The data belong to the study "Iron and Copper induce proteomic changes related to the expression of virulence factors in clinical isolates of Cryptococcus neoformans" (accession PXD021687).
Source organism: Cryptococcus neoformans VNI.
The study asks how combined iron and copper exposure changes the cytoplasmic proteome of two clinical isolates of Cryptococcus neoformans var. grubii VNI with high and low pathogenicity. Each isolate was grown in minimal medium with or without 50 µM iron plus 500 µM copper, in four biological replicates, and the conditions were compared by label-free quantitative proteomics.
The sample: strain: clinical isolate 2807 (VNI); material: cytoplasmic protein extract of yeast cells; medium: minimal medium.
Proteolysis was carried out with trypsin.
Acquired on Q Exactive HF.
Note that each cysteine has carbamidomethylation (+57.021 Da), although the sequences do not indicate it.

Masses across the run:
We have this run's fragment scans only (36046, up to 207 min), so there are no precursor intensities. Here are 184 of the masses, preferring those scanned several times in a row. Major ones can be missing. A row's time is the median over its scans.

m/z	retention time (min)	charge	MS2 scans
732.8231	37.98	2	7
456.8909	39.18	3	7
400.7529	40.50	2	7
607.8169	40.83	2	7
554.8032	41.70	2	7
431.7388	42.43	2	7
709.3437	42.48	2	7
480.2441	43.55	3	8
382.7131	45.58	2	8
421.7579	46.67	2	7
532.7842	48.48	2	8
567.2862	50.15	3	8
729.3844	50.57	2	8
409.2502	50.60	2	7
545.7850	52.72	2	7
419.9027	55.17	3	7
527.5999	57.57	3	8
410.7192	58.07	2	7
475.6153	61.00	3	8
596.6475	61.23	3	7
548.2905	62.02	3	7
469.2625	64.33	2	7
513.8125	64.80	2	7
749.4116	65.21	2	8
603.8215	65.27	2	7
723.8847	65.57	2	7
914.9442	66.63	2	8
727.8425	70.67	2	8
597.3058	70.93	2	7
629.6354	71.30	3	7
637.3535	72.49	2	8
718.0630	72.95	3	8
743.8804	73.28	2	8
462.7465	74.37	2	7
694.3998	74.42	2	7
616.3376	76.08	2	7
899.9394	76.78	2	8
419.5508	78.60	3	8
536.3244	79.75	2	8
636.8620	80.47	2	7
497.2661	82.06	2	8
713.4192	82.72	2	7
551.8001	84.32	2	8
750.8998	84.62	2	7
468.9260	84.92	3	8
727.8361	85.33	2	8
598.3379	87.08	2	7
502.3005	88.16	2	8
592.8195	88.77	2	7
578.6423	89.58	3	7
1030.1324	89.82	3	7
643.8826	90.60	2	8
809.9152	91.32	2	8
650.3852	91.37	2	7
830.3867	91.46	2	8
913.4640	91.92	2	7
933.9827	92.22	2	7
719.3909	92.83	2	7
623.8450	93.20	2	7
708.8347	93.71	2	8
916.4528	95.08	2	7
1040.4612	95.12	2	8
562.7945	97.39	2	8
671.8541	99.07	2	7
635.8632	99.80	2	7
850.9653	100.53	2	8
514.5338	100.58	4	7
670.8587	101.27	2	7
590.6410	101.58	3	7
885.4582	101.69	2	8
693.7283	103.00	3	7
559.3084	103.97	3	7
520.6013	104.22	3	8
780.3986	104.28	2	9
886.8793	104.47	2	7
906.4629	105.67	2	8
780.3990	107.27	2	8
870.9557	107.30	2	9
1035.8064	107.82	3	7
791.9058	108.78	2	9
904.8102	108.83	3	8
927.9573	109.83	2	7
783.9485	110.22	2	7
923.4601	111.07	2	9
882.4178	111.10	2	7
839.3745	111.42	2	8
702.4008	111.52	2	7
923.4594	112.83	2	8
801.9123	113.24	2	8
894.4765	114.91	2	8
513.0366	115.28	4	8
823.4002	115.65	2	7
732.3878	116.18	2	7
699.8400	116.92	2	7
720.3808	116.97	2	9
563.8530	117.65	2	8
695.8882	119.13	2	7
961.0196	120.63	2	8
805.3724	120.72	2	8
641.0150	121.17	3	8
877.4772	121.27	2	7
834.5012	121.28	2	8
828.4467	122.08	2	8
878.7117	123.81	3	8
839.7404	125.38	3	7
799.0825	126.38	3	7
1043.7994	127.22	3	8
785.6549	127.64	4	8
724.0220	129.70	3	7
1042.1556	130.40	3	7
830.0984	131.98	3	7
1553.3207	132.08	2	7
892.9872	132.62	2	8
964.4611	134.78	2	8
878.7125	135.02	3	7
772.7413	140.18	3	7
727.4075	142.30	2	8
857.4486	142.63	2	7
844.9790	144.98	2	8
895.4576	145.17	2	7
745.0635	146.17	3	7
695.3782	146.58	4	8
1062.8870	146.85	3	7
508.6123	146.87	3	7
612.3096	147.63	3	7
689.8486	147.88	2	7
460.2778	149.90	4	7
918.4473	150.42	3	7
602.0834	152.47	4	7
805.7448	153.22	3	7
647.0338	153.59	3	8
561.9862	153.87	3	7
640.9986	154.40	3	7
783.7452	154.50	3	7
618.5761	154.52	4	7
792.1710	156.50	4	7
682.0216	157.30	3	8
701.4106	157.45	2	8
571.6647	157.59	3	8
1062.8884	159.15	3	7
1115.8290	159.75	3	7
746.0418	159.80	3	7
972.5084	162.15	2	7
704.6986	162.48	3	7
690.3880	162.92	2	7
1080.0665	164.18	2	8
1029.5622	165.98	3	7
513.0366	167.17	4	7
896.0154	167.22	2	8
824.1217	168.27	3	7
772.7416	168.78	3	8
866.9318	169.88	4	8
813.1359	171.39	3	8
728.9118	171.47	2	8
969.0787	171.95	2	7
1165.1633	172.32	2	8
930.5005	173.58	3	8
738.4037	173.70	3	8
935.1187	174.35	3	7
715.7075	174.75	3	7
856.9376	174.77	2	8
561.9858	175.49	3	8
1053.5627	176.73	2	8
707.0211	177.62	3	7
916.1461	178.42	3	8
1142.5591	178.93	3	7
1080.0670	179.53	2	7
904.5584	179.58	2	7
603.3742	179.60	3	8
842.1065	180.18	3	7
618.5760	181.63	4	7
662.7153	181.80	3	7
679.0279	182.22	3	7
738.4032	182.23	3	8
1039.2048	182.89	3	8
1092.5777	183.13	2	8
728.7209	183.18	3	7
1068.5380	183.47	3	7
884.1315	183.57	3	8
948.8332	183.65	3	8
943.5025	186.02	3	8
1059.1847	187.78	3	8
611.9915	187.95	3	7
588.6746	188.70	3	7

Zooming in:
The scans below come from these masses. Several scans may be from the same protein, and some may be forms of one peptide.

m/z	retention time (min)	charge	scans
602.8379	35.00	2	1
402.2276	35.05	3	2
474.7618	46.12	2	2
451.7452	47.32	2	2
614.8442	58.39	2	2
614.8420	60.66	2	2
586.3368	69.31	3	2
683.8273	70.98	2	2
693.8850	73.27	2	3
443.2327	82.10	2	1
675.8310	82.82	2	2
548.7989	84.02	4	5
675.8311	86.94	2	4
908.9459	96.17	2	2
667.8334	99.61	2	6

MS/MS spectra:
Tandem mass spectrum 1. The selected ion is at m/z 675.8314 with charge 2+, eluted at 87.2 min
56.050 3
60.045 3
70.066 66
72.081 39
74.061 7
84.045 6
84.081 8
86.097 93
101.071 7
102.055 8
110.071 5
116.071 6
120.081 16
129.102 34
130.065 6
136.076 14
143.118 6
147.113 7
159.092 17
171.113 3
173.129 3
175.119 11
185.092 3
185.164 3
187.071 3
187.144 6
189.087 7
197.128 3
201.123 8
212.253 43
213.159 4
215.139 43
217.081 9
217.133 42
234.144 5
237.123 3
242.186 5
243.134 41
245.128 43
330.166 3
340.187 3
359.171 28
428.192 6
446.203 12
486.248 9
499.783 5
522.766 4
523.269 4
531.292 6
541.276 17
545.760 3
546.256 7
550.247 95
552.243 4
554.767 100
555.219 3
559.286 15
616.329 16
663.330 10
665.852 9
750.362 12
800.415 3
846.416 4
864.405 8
Fragment annotation:
y1 +R: 175.119
y4 +PM[Oxidation]M: 550.247
y5 +I: 663.330
y6 +S: 750.362
y7 +N: 864.405
y9^2+ +PF: 554.767
b2 +LE: 243.134
b3 +P: 340.187
y4-CH4SO: 486.248
y9-CH4SO^2+: 522.766
y9-H2O^2+: 545.760
y9-NH3^2+: 546.256
a2: 215.139
internal SI-CO: 173.129
internal SI: 201.123
internal PF-CO: 217.133
internal PF: 245.128
internal PFN: 359.171
internal PFNS: 446.203
internal PFNSI: 559.286
imm S: 60.045
imm P: 70.066
imm E-H2O: 84.045
imm L/I: 86.097
imm E: 102.055
imm F: 120.081
y9-CH4SO^2+ isotope: 523.269
Candidate sequences: {"LEPFNSIPM[Oxidation]MR": "about even", "LEPFNSIPMM[Oxidation]R": "about even"}
Positional isomers that this scan does not fully resolve.
Protein: Argonaute (CNAG_04609, J9VW13)

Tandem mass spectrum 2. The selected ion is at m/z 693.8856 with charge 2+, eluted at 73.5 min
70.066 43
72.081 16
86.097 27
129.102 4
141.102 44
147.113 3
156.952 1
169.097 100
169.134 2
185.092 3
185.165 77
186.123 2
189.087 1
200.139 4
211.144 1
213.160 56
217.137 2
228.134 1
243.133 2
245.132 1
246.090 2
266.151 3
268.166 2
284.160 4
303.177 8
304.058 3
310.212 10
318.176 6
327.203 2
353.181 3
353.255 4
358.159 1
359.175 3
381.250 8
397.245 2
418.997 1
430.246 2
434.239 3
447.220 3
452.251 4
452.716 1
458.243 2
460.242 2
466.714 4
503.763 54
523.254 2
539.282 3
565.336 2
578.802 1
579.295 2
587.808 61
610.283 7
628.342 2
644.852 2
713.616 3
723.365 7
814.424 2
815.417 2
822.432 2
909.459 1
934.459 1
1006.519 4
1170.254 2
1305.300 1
Fragment annotation:
y1 +K: 147.113
y3 +GN: 318.176
y4 +E: 447.220
y5 +Y: 610.283
y6 +I: 723.365
y7 +V: 822.432
y8 +S: 909.459
y9 +P: 1006.519
y9^2+: 503.763
y10^2+ +A: 539.282
y11^2+ +P: 587.808
b2 +VL: 213.160
b3 +P: 310.212
b4 +A: 381.250
b6 +PS: 565.336
y1-H2O: 129.102
y6-H2O^2+: 353.181
y11-H2O^2+: 578.802
y11-NH3^2+: 579.295
a2: 185.165
a4: 353.255
internal PA-CO: 141.102
internal PA: 169.097
internal PS: 185.092
internal LP: 211.144
internal PAP: 266.151
internal PSV: 284.160
internal PSVI: 397.245
internal PAPSV: 452.251
imm P: 70.066
imm V: 72.081
imm L/I: 86.097
Candidate sequences: {"VLPAPSVIYEGNK": "almost certain"}
Protein: Argonaute (CNAG_04609, J9VW13)

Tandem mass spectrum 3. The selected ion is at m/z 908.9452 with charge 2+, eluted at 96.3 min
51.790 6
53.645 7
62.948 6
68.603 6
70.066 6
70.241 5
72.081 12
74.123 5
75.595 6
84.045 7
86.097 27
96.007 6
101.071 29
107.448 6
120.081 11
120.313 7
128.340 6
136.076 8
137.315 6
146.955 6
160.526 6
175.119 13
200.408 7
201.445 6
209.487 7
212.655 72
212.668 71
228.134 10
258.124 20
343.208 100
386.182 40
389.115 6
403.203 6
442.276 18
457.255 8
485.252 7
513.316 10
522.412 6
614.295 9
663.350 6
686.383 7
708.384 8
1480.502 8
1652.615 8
Fragment annotation:
y1 +R: 175.119
y3 +PA: 343.208
y4 +V: 442.276
y5 +A: 513.316
b2 +AW: 258.124
b3 +Q: 386.182
b4 +V: 485.252
b5 +E: 614.295
a4: 457.255
imm P: 70.066
imm V: 72.081
imm E-H2O: 84.045
imm Q: 101.071
Candidate sequences: {"AWQVEVNTNMMAVPAR": "almost certain"}
Protein: Argonaute (CNAG_04609, J9VW13)

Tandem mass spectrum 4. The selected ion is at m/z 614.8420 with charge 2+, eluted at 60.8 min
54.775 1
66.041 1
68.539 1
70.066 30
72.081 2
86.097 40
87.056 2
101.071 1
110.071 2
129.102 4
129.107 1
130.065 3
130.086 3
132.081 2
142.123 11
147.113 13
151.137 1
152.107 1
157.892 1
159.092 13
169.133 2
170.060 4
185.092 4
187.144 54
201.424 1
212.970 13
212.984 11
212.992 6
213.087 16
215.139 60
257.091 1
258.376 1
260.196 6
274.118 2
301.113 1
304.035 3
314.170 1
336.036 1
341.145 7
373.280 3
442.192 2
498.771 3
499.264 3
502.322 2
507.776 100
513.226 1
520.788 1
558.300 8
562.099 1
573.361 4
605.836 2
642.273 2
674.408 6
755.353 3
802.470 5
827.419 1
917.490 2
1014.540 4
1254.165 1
Fragment annotation:
y1 +K: 147.113
y2 +I: 260.196
y3 +I: 373.280
y4 +E: 502.322
y5 +A: 573.361
y6 +T: 674.408
y7 +Q: 802.470
y8 +D: 917.490
y9 +P: 1014.540
y9^2+: 507.776
y10^2+ +T: 558.300
b2 +IT: 215.139
y1-H2O: 129.102
y1-NH3: 130.086
y9-H2O^2+: 498.771
y9-NH3^2+: 499.264
a2: 187.144
prec-H2O^2+: 605.836
internal PD-CO: 185.092
internal PD: 213.087
internal AEI: 314.170
internal PDQ: 341.145
internal TPDQ: 442.192
internal PDQTA: 513.226
internal PDQTAE: 642.273
imm P: 70.066
imm L/I: 86.097
imm Q: 101.071
Candidate sequences: {"ITPDQTAEIIK": "almost certain"}
Protein: Argonaute (CNAG_04609, J9VW13)

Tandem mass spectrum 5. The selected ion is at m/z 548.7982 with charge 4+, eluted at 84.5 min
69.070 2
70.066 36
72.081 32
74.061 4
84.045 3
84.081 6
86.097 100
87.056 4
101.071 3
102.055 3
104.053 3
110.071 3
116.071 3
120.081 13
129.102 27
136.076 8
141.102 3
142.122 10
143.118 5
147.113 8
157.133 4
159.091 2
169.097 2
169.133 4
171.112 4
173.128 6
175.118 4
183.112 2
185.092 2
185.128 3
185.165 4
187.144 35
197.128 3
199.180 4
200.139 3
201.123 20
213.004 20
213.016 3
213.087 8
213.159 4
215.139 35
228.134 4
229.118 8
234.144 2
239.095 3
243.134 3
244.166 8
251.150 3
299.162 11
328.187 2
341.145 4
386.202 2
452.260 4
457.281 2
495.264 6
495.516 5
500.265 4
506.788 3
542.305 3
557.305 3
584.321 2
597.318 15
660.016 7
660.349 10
Fragment annotation:
y1 +R: 175.118
y4 +PPM: 500.265
y5 +P: 597.318
y5^2+: 299.162
y18^3+: 660.016
y18^4+: 495.264
b2 +IT: 215.139
b2-H2O: 197.128
a2: 187.144
internal PD-CO: 185.092
internal AK: 200.139
internal PD: 213.087
internal EI: 243.134
internal PDQ: 341.145
internal KDAA: 386.202
imm P: 70.066
imm T: 74.061
imm E-H2O: 84.045
imm K-NH3: 84.081
imm L/I: 86.097
imm Q: 101.071
imm E: 102.055
imm M: 104.053
y18^4+ isotope: 495.516
y18^3+ isotope: 660.349
Candidate sequences: {"ITPDQTAEIIKDAAKPPPMR": "about even"}
Protein: Argonaute (CNAG_04609, J9VW13), if the peptide is right

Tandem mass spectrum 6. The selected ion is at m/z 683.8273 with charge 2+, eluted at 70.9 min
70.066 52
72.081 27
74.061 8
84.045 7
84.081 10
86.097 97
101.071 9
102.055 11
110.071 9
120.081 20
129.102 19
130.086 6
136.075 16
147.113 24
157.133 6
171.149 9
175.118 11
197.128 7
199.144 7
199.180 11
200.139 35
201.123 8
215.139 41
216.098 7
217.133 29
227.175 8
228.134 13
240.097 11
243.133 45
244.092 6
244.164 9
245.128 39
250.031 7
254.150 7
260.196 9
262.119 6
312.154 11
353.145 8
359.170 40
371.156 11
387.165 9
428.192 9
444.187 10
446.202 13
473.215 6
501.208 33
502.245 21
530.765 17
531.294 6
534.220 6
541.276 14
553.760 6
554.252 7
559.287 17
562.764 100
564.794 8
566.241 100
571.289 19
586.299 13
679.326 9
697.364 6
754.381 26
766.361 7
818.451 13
Fragment annotation:
y1 +R: 175.118
y4 +PM[Oxidation]M[Oxidation]: 566.241
y5 +I: 679.326
y6 +S: 766.361
y9^2+ +PFN: 562.764
b2 +LE: 243.133
y4-CH4SO: 502.245
y9-CH4SO^2+: 530.765
y9-H2O^2+: 553.760
y9-NH3^2+: 554.252
a2: 215.139
internal SI: 201.123
internal PF-CO: 217.133
internal PF: 245.128
internal FN: 262.119
internal PFN: 359.170
internal PFNS: 446.202
internal PFNSI: 559.287
imm P: 70.066
imm E-H2O: 84.045
imm L/I: 86.097
imm E: 102.055
imm F: 120.081
Candidate sequences: {"LEPFNSIPM[Oxidation]M[Oxidation]R": "almost certain"}
Protein: Argonaute (CNAG_04609, J9VW13)

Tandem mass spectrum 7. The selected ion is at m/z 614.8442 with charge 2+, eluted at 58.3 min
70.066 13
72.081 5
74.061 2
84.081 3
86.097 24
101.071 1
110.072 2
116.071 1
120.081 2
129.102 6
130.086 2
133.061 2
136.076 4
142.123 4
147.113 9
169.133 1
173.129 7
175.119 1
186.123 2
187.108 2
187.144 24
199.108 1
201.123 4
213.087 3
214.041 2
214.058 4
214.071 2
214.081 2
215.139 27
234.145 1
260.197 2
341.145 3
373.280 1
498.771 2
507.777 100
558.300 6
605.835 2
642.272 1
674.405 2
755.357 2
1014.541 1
Same precursor as scan 4, but 2 min earlier. Recurring here: that scan's b2, y1, y2, y3, y6, y9, y9^2+ and y10^2+.
Fragment annotation:
y1 +K: 147.113
y2 +I: 260.197
y3 +I: 373.280
y6 +TAE: 674.405
y9 +PDQ: 1014.541
y9^2+: 507.777
y10^2+ +T: 558.300
b2 +IT: 215.139
y1-H2O: 129.102
y1-NH3: 130.086
y9-H2O^2+: 498.771
a2: 187.144
prec-H2O^2+: 605.835
internal TP: 199.108
internal PD: 213.087
internal PDQ: 341.145
internal PDQTAE: 642.272
imm P: 70.066
imm T: 74.061
imm K-NH3: 84.081
imm L/I: 86.097
imm Q: 101.071
Candidate sequences: {"ITPDQTAEIIK": "almost certain"}
Protein: Argonaute (CNAG_04609, J9VW13)

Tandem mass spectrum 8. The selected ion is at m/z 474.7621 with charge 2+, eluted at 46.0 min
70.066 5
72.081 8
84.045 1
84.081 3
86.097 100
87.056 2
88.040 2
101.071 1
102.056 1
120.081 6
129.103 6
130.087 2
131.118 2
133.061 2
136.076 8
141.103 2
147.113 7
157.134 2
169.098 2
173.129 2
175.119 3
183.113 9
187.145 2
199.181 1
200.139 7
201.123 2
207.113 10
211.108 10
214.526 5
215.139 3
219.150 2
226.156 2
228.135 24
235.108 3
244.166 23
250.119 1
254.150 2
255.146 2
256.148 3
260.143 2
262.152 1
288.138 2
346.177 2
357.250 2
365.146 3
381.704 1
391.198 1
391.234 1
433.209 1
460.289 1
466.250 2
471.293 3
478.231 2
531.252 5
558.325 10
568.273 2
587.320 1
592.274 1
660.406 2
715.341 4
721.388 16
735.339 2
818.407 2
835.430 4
Fragment annotation:
y1 +K: 147.113
y2 +P: 244.166
y3 +L: 357.250
y4 +N: 471.293
y5 +S: 558.325
y6 +Y: 721.388
y7 +N: 835.430
b2 +LN: 228.135
b3 +Y: 391.198
b4 +S: 478.231
b5 +N: 592.274
y1-H2O: 129.103
y1-NH3: 130.087
y2-H2O: 226.156
y7-NH3: 818.407
b2-NH3: 211.108
a2: 200.139
prec-NH3^2+: 466.250
internal NYS: 365.146
imm P: 70.066
imm K-NH3: 84.081
imm L/I: 86.097
imm N: 87.056
imm Y: 136.076
Candidate sequences: {"LNYSNLPK": "almost certain"}
Protein: Argonaute (CNAG_04609, J9VW13)

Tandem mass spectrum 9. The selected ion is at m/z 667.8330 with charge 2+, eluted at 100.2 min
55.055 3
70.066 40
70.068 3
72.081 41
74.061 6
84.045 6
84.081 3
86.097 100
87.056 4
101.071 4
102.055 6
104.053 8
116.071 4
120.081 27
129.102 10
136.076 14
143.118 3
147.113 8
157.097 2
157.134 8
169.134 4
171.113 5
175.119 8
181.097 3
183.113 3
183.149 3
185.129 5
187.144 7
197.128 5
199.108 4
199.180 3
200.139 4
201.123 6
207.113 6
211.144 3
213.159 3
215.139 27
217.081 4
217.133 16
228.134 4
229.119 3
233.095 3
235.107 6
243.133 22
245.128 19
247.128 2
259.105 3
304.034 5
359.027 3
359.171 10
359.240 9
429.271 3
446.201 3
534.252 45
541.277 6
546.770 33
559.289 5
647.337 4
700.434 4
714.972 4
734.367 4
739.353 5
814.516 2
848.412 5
Relative to scan 6, the neutral mass is about 31.99 Da lighter. The peaks in common include that scan's b2 and y1. Moved by the same mass, divided by the ion's charge: that scan's y4 to 534.252, y5 to 647.337, y6 to 734.367, y9^2+ to 546.770.
Fragment annotation:
y1 +R: 175.119
y4 +PMM: 534.252
y5 +I: 647.337
y6 +S: 734.367
y7 +N: 848.412
y9^2+ +PF: 546.770
b2 +LE: 243.133
y6-NH3^2+: 359.171
a2: 215.139
internal SI-H2O: 183.113
internal IP-CO: 183.149
internal SI: 201.123
internal IP: 211.144
internal PF-CO: 217.133
internal PF: 245.128
internal PFNS: 446.201
internal PFNSI: 559.289
imm P: 70.066
imm E-H2O: 84.045
imm L/I: 86.097
imm N: 87.056
imm E: 102.055
imm M: 104.053
imm F: 120.081
Candidate sequences: {"LEPFNSIPMMR": "almost certain"}
Protein: Argonaute (CNAG_04609, J9VW13)

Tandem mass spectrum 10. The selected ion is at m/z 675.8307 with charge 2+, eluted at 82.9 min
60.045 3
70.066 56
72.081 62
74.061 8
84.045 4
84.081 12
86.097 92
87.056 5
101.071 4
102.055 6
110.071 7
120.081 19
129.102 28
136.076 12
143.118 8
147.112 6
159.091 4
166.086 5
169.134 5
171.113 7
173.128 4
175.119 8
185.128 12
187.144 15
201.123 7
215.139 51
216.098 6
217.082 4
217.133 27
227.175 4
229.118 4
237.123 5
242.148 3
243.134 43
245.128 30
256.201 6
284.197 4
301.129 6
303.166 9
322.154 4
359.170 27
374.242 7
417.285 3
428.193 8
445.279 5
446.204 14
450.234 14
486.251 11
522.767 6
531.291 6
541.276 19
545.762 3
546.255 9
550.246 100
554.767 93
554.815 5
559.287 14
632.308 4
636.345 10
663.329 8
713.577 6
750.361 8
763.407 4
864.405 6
Relative to scan 6, the neutral mass is about 15.99 Da lighter. Recurring here: scan 6's b2 and y1. Shifted by that mass, divided by the ion's charge: scan 6's y4 to 550.246, y5 to 663.329, y6 to 750.361, y9^2+ to 554.767.
Fragment annotation:
y1 +R: 175.119
y2 +M[Oxidation]: 322.154
y4 +PM: 550.246
y5 +I: 663.329
y6 +S: 750.361
y7 +N: 864.405
y9^2+ +PF: 554.767
b2 +LE: 243.134
y4-CH4SO: 486.251
y9-CH4SO^2+: 522.767
y9-H2O^2+: 545.762
y9-NH3^2+: 546.255
a2: 215.139
internal SI-CO: 173.128
internal SI: 201.123
internal PF-CO: 217.133
internal PF: 245.128
internal PFN: 359.170
internal PFNS: 446.204
internal PFNSI: 559.287
imm S: 60.045
imm P: 70.066
imm E-H2O: 84.045
imm L/I: 86.097
imm N: 87.056
imm E: 102.055
imm F: 120.081
Candidate sequences: {"LEPFNSIPMM[Oxidation]R": "highly likely", "LEPFNSIPM[Oxidation]MR": "less likely"}
Positional isomers that this scan does not fully resolve.
Protein: Argonaute (CNAG_04609, J9VW13)

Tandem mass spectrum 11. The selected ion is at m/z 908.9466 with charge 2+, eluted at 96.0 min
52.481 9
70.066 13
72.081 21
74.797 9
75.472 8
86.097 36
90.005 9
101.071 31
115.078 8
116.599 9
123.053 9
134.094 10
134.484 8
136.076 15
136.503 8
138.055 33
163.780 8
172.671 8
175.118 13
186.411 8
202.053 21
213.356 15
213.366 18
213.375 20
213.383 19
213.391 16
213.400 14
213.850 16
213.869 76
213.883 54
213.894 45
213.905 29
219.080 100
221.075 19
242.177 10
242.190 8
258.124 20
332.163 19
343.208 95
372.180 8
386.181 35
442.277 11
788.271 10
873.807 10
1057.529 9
The same precursor as scan 3 and at about the same time. The peaks in common include that scan's b2, b3, y1, y3 and y4.
Fragment annotation:
y1 +R: 175.118
y3 +PA: 343.208
y4 +V: 442.277
b2 +AW: 258.124
b3 +Q: 386.181
imm P: 70.066
imm V: 72.081
imm Q: 101.071
Candidate sequences: {"AWQVEVNTNMMAVPAR": "highly likely"}
Protein: Argonaute (CNAG_04609, J9VW13)

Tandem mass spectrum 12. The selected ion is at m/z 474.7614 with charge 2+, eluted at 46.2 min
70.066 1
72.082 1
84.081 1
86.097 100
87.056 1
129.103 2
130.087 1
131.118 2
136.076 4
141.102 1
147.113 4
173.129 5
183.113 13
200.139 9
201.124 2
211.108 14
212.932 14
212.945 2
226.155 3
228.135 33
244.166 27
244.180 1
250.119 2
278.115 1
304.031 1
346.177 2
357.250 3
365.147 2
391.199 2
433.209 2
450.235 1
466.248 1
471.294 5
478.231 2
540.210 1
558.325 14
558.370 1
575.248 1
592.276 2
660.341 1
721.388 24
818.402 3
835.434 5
The same precursor as scan 8 and at about the same time. Shared peaks include that scan's b5, y1, y2, y3, y4, y5, y6 and y7.
Fragment annotation:
y1 +K: 147.113
y2 +P: 244.166
y3 +L: 357.250
y4 +N: 471.294
y5 +S: 558.325
y6 +Y: 721.388
y7 +N: 835.434
b2 +LN: 228.135
b3 +Y: 391.199
b4 +S: 478.231
b5 +N: 592.276
y1-H2O: 129.103
y1-NH3: 130.087
y2-H2O: 226.155
y7-NH3: 818.402
b2-NH3: 211.108
b5-NH3: 575.248
a2: 200.139
a4: 450.235
prec-NH3^2+: 466.248
internal NY-CO: 250.119
internal NY: 278.115
internal NYS: 365.147
imm P: 70.066
imm K-NH3: 84.081
imm L/I: 86.097
imm N: 87.056
imm Y: 136.076
Candidate sequences: {"LNYSNLPK": "almost certain"}
Protein: Argonaute (CNAG_04609, J9VW13)

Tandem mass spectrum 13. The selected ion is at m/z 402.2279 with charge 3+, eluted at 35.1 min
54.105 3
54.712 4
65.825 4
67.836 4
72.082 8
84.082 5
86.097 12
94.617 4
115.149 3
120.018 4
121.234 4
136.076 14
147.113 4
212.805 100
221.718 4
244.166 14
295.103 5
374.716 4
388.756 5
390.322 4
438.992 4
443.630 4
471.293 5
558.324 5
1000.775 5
Compared with scan 8, the neutral mass is about 256.15 Da heavier. The peaks in common include scan 8's y1, y2, y4 and y5.
Fragment annotation:
y1 +K: 147.113
y2 +P: 244.166
y4 +NL: 471.293
y5 +S: 558.324
imm K-NH3: 84.082
imm L/I: 86.097
imm Y: 136.076
Candidate sequences: {"QKLNYSNLPK": "highly likely"}
Protein: Argonaute (CNAG_04609, J9VW13)

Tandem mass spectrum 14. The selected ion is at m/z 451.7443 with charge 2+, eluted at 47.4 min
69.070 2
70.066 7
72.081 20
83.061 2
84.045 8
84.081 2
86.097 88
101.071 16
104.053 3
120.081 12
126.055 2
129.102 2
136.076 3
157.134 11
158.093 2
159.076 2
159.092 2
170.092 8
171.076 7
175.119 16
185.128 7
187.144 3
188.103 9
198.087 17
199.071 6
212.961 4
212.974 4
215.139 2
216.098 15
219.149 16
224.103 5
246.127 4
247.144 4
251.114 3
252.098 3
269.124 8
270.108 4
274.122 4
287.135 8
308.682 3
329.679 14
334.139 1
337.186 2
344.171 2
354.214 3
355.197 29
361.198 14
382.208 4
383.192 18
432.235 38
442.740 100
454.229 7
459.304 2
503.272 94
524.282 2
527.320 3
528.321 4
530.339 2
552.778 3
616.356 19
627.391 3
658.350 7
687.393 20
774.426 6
Fragment annotation:
y1 +R: 175.119
y2 +W: 361.198
y3 +A: 432.235
y4 +A: 503.272
y5 +I: 616.356
y5^2+: 308.682
y6 +A: 687.393
y7 +S: 774.426
b2 +QS: 216.098
b3 +A: 287.135
y1-NH3: 158.093
y2-NH3: 344.171
b2-H2O: 198.087
b2-NH3: 199.071
b3-H2O: 269.124
b3-NH3: 270.108
b4-H2O: 382.208
b4-NH3: 383.192
b5-NH3: 454.229
b6-H2O: 524.282
a1: 101.071
a2: 188.103
prec-H2O^2+: 442.740
internal AI-CO: 157.134
internal SA: 159.076
internal AI: 185.128
imm Q-NH3: 84.045
imm L/I: 86.097
imm W: 159.092
Candidate sequences: {"QSAIAAWR": "almost certain"}
Protein: Argonaute (CNAG_04609, J9VW13)

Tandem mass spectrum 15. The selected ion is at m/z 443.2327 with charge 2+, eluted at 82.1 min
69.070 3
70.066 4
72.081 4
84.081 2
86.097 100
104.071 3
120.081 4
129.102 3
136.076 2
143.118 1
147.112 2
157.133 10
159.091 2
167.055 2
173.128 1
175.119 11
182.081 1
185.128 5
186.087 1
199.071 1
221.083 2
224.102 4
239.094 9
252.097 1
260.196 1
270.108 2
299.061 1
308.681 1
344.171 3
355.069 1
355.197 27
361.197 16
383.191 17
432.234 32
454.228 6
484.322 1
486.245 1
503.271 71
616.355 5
Compared with scan 14, the neutral mass is about 17.02 Da lighter. Shared peaks include that scan's y1, y2, y3, y4, y5 and y5^2+. Moved by the same mass: that scan's b2 to 199.071, b3 to 270.108.
Fragment annotation:
y1 +R: 175.119
y2 +W: 361.197
y3 +A: 432.234
y4 +A: 503.271
y5 +I: 616.355
y5^2+: 308.681
b2 +[Gln->pyro-Glu]-QS: 199.071
b3 +A: 270.108
b4 +I: 383.191
b5 +A: 454.228
y2-NH3: 344.171
y4-NH3: 486.245
b3-H2O: 252.097
a4: 355.197
internal AI-CO: 157.133
internal AI: 185.128
imm L/I: 86.097
imm W: 159.091
Candidate sequences: {"[Gln->pyro-Glu]-QSAIAAWR": "almost certain"}
Protein: Argonaute (CNAG_04609, J9VW13)

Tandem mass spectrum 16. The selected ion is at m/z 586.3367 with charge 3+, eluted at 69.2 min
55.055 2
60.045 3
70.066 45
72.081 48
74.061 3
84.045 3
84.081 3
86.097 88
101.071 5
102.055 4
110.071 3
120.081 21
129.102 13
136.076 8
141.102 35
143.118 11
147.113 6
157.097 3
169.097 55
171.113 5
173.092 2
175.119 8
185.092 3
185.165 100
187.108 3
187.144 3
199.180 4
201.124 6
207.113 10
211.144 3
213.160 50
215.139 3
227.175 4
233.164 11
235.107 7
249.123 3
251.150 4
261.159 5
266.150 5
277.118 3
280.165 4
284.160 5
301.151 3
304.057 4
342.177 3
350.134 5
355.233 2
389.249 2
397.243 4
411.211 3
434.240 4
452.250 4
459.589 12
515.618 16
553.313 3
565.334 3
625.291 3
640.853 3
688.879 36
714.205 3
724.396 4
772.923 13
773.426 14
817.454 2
Against scan 2, the neutral mass is about 370.23 Da heavier. The peaks in common include scan 2's b2 and b6. Moved by the same mass, divided by the ion's charge: scan 2's y4 to 817.454 (y7 here), y9^2+ to 688.879 (y12^2+ here), y10^2+ to 724.396 (y13^2+ here), y11^2+ to 772.923 (y14^2+ here).
Fragment annotation:
y1 +R: 175.119
y3 +TI: 389.249
y7: 817.454
y12^2+: 688.879
y13^2+ +A: 724.396
y14^2+ +P: 772.923
y14^3+: 515.618
y15^3+ +L: 553.313
b2 +VL: 213.160
b6: 565.334
a2: 185.165
internal PA-CO: 141.102
internal PS-CO: 157.097
internal PA: 169.097
internal PS: 185.092
internal SV: 187.108
internal TI-CO: 187.144
internal LP: 211.144
internal TI: 215.139
internal PAP: 266.150
internal PSV: 284.160
internal YEG: 350.134
internal PSVI: 397.243
internal PAPSV: 452.250
imm S: 60.045
imm P: 70.066
imm V: 72.081
imm T: 74.061
imm E-H2O: 84.045
imm K-NH3: 84.081
imm L/I: 86.097
imm E: 102.055
imm Y: 136.076
y14^2+ isotope: 773.426
Candidate sequences: {"VLPAPSVIYEGNKTIR": "highly likely"}
Protein: Argonaute (CNAG_04609, J9VW13)

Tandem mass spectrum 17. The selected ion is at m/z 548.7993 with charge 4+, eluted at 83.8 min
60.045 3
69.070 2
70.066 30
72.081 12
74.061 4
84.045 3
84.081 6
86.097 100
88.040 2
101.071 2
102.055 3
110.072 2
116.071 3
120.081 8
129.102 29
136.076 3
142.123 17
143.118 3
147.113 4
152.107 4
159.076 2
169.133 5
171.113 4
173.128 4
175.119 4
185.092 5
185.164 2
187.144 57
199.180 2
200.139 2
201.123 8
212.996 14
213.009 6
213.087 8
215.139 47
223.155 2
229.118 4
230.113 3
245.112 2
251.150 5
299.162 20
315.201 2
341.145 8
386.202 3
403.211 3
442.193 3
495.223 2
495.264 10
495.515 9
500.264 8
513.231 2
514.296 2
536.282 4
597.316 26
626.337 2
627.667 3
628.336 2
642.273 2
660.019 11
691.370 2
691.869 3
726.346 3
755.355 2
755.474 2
Fragment annotation:
y1 +R: 175.119
y3 +PM: 403.211
y4 +P: 500.264
y5 +P: 597.316
y5^2+: 299.162
y17^3+: 627.667
y18^3+ +P: 660.019
y18^4+: 495.264
b2 +IT: 215.139
a2: 187.144
internal PD-CO: 185.092
internal AK: 200.139
internal PD: 213.087
internal QT: 230.113
internal PDQ: 341.145
internal KDAA: 386.202
internal TPDQ: 442.193
internal PDQTA: 513.231
internal PDQTAE: 642.273
imm P: 70.066
imm T: 74.061
imm E-H2O: 84.045
imm K-NH3: 84.081
imm L/I: 86.097
imm D: 88.040
imm Q: 101.071
imm E: 102.055
y18^4+ isotope: 495.515
Candidate sequences: {"ITPDQTAEIIKDAAKPPPMR": "highly likely"}
Protein: Argonaute (CNAG_04609, J9VW13)

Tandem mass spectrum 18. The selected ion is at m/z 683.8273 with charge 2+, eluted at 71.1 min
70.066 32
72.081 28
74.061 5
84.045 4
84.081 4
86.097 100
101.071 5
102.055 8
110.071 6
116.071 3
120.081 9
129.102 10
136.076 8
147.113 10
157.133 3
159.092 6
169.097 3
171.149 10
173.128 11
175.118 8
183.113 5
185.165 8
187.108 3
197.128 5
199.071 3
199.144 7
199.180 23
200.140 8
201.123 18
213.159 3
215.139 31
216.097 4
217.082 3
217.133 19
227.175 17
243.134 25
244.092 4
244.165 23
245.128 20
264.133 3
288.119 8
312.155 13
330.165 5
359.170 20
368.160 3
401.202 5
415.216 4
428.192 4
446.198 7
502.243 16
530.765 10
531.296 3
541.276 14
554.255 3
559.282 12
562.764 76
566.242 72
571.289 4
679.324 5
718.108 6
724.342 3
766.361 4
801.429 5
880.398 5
The same precursor as scan 6 and at about the same time. Recurring here: that scan's b2, y1, y4, y5, y6 and y9^2+.
Fragment annotation:
y1 +R: 175.118
y4 +PM[Oxidation]M[Oxidation]: 566.242
y5 +I: 679.324
y6 +S: 766.361
y7 +N: 880.398
y9^2+ +PF: 562.764
b2 +LE: 243.134
y4-CH4SO: 502.243
y9-CH4SO^2+: 530.765
y9-NH3^2+: 554.255
a2: 215.139
internal SI-CO: 173.128
internal SI-H2O: 183.113
internal SI: 201.123
internal PF-CO: 217.133
internal PF: 245.128
internal PFN: 359.170
imm P: 70.066
imm E-H2O: 84.045
imm L/I: 86.097
imm E: 102.055
imm F: 120.081
Candidate sequences: {"LEPFNSIPM[Oxidation]M[Oxidation]R": "almost certain"}
Protein: Argonaute (CNAG_04609, J9VW13)

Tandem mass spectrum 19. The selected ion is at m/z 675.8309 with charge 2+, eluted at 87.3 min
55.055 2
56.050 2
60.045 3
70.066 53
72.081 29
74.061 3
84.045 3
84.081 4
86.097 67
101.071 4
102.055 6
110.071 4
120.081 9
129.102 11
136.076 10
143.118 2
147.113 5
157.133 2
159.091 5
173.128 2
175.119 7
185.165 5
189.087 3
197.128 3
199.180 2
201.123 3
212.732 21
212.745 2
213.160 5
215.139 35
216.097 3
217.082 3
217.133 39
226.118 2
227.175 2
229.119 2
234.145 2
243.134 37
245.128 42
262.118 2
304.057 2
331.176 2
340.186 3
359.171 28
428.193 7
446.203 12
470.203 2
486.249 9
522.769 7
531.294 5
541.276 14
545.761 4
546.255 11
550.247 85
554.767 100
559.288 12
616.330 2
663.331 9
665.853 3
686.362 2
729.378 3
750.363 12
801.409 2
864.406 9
Same precursor as scan 10, but 4 min later. A modification may sit on another residue here, which would move the fragments between the two sites. Recurring here: scan 10's b2, y1, y4, y5, y6, y7 and y9^2+.
Fragment annotation:
y1 +R: 175.119
y4 +PM[Oxidation]M: 550.247
y5 +I: 663.331
y6 +S: 750.363
y7 +N: 864.406
y9^2+ +PF: 554.767
b2 +LE: 243.134
b3 +P: 340.186
b7: 801.409
y4-CH4SO: 486.249
y6-CH4SO: 686.362
y9-CH4SO^2+: 522.769
y9-H2O^2+: 545.761
y9-NH3^2+: 546.255
a2: 215.139
internal SI-CO: 173.128
internal SI: 201.123
internal PF-CO: 217.133
internal PF: 245.128
internal FN: 262.118
internal PFN: 359.171
internal PFNS: 446.203
internal PFNSI: 559.288
imm S: 60.045
imm P: 70.066
imm E-H2O: 84.045
imm L/I: 86.097
imm E: 102.055
imm F: 120.081
Candidate sequences: {"LEPFNSIPM[Oxidation]MR": "about even", "LEPFNSIPMM[Oxidation]R": "about even"}
Positional isomers that this scan does not fully resolve.
Protein: Argonaute (CNAG_04609, J9VW13)

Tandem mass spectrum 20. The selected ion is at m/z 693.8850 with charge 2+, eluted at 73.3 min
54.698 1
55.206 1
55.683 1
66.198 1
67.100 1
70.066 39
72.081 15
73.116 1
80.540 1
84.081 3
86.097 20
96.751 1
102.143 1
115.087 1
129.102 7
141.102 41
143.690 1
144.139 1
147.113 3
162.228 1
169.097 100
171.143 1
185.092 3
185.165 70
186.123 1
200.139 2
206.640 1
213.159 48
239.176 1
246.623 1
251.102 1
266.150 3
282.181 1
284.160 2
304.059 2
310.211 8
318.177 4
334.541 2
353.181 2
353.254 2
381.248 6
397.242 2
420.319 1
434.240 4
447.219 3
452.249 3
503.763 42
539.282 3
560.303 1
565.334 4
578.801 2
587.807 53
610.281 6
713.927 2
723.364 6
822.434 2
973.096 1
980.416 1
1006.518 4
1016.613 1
Same precursor as scan 2 and at about the same time. Recurring here: that scan's y4, y5, y6, y7, y9, y9^2+, y10^2+ and y11^2+.
Fragment annotation:
y1 +K: 147.113
y3 +GN: 318.177
y4 +E: 447.219
y5 +Y: 610.281
y6 +I: 723.364
y7 +V: 822.434
y9 +PS: 1006.518
y9^2+: 503.763
y10^2+ +A: 539.282
y11^2+ +P: 587.807
b2 +VL: 213.159
b3 +P: 310.211
b4 +A: 381.248
b6 +PS: 565.334
y1-H2O: 129.102
y6-H2O^2+: 353.181
y11-H2O^2+: 578.801
a2: 185.165
a4: 353.254
internal PA-CO: 141.102
internal PA: 169.097
internal PS: 185.092
internal PAP: 266.150
internal LPA: 282.181
internal PSV: 284.160
internal PSVI: 397.242
internal PAPSV: 452.249
internal PSVIY: 560.303
imm P: 70.066
imm V: 72.081
imm K-NH3: 84.081
imm L/I: 86.097
Candidate sequences: {"VLPAPSVIYEGNK": "almost certain"}
Protein: Argonaute (CNAG_04609, J9VW13)

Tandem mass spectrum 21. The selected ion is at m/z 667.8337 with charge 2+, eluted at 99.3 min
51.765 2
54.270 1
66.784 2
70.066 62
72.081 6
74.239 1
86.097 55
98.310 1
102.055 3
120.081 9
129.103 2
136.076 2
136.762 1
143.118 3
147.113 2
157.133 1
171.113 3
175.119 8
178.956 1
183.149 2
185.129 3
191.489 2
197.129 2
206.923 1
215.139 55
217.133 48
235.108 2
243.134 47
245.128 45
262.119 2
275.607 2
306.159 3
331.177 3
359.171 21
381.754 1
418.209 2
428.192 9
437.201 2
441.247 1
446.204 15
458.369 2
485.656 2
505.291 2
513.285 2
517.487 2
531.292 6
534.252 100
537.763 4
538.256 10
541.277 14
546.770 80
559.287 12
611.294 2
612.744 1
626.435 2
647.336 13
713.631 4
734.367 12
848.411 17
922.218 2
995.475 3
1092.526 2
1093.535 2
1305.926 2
Same precursor as scan 9. The peaks in common include scan 9's b2, y1, y4, y5, y6, y7 and y9^2+.
Fragment annotation:
y1 +R: 175.119
y2 +M: 306.159
y3 +M: 437.201
y4 +P: 534.252
y5 +I: 647.336
y6 +S: 734.367
y7 +N: 848.411
y8 +F: 995.475
y9 +P: 1092.526
y9^2+: 546.770
y10^2+ +E: 611.294
b2 +LE: 243.134
y6-NH3^2+: 359.171
y9-H2O^2+: 537.763
y9-NH3^2+: 538.256
a2: 215.139
internal PF-CO: 217.133
internal PF: 245.128
internal FN: 262.119
internal PFNS: 446.204
internal PFNSI: 559.287
imm P: 70.066
imm L/I: 86.097
imm E: 102.055
imm F: 120.081
y9 isotope: 1093.535
Candidate sequences: {"LEPFNSIPMMR": "almost certain"}
Protein: Argonaute (CNAG_04609, J9VW13)

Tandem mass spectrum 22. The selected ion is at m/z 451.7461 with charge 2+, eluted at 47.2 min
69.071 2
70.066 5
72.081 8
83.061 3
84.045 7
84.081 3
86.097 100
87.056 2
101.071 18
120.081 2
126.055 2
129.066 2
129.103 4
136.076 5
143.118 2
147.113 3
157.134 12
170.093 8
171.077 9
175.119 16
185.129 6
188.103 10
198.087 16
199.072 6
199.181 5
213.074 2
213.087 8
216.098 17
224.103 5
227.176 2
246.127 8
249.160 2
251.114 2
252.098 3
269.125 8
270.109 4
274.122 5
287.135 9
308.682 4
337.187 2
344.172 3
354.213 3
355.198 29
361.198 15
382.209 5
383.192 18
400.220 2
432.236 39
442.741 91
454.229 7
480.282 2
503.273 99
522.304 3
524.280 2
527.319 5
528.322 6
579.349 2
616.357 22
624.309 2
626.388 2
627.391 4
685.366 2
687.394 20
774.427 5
The same precursor as scan 14 and at about the same time. Shared peaks include that scan's y1, y2, y3, y4, y5, y5^2+, y6 and y7.
Fragment annotation:
y1 +R: 175.119
y2 +W: 361.198
y3 +A: 432.236
y4 +A: 503.273
y5 +I: 616.357
y5^2+: 308.682
y6 +A: 687.394
y7 +S: 774.427
b2 +QS: 216.098
b3 +A: 287.135
b4 +I: 400.220
y2-NH3: 344.172
b2-H2O: 198.087
b2-NH3: 199.072
b3-H2O: 269.125
b3-NH3: 270.109
b4-H2O: 382.209
b4-NH3: 383.192
b5-NH3: 454.229
b6-H2O: 524.280
a1: 101.071
a2: 188.103
prec-H2O^2+: 442.741
internal AI-CO: 157.134
internal AI: 185.129
imm Q-NH3: 84.045
imm L/I: 86.097
Candidate sequences: {"QSAIAAWR": "almost certain"}
Protein: Argonaute (CNAG_04609, J9VW13)

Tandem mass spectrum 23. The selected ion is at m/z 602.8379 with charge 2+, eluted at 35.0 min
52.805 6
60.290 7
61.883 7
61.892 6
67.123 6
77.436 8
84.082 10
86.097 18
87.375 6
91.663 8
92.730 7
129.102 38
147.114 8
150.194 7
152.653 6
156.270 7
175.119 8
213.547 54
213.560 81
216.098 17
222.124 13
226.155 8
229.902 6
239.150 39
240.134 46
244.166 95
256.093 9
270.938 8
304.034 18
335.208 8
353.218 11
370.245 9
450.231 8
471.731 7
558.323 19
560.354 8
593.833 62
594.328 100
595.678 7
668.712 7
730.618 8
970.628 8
Same neutral mass as scan 13, in a different charge state and at about the same time. Shared peaks include that scan's y1, y2 and y5.
Fragment annotation:
y1 +K: 147.114
y2 +P: 244.166
y5 +SNL: 558.323
b3 +QKL: 370.245
y1-H2O: 129.102
y2-H2O: 226.155
b2-H2O: 239.150
b2-NH3: 240.134
b3-NH3: 353.218
prec-H2O^2+: 593.833
prec-NH3^2+: 594.328
imm K-NH3: 84.082
imm L/I: 86.097
Candidate sequences: {"QKLNYSNLPK": "more likely than not"}
Protein: Argonaute (CNAG_04609, J9VW13), if the peptide is right

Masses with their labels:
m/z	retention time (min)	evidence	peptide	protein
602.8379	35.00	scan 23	QKLNYSNLPK (uncertain)	Argonaute (J9VW13), if the peptide is right
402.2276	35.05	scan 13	QKLNYSNLPK	Argonaute (J9VW13)
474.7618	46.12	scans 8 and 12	LNYSNLPK	Argonaute (J9VW13)
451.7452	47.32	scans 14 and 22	QSAIAAWR	Argonaute (J9VW13)
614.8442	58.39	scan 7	ITPDQTAEIIK	Argonaute (J9VW13)
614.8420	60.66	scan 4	ITPDQTAEIIK	Argonaute (J9VW13)
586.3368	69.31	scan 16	VLPAPSVIYEGNKTIR	Argonaute (J9VW13)
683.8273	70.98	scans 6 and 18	LEPFNSIPM[Oxidation]M[Oxidation]R	Argonaute (J9VW13)
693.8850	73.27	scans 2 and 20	VLPAPSVIYEGNK	Argonaute (J9VW13)
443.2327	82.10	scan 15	[Gln->pyro-Glu]-QSAIAAWR	Argonaute (J9VW13)
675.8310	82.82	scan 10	LEPFNSIPMM[Oxidation]R (site uncertain)	Argonaute (J9VW13)
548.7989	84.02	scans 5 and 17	ITPDQTAEIIKDAAKPPPMR	Argonaute (J9VW13)
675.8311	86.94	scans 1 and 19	LEPFNSIPM[Oxidation]MR (site uncertain)	Argonaute (J9VW13)
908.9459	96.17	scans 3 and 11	AWQVEVNTNMMAVPAR	Argonaute (J9VW13)
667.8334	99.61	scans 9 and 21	LEPFNSIPMMR	Argonaute (J9VW13)

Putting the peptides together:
- Scans 1, 2, 3, 4, 6, 7, 8, 9, 10, 11, 12, 13, 14, 15, 16, 17, 18, 19, 20, 21 and 22: 9 peptides of Argonaute (CNAG_04609, J9VW13). These scans cover residues 403-451 and 454-485 of its 927 residues. Scans 5 and 23 may belong here too.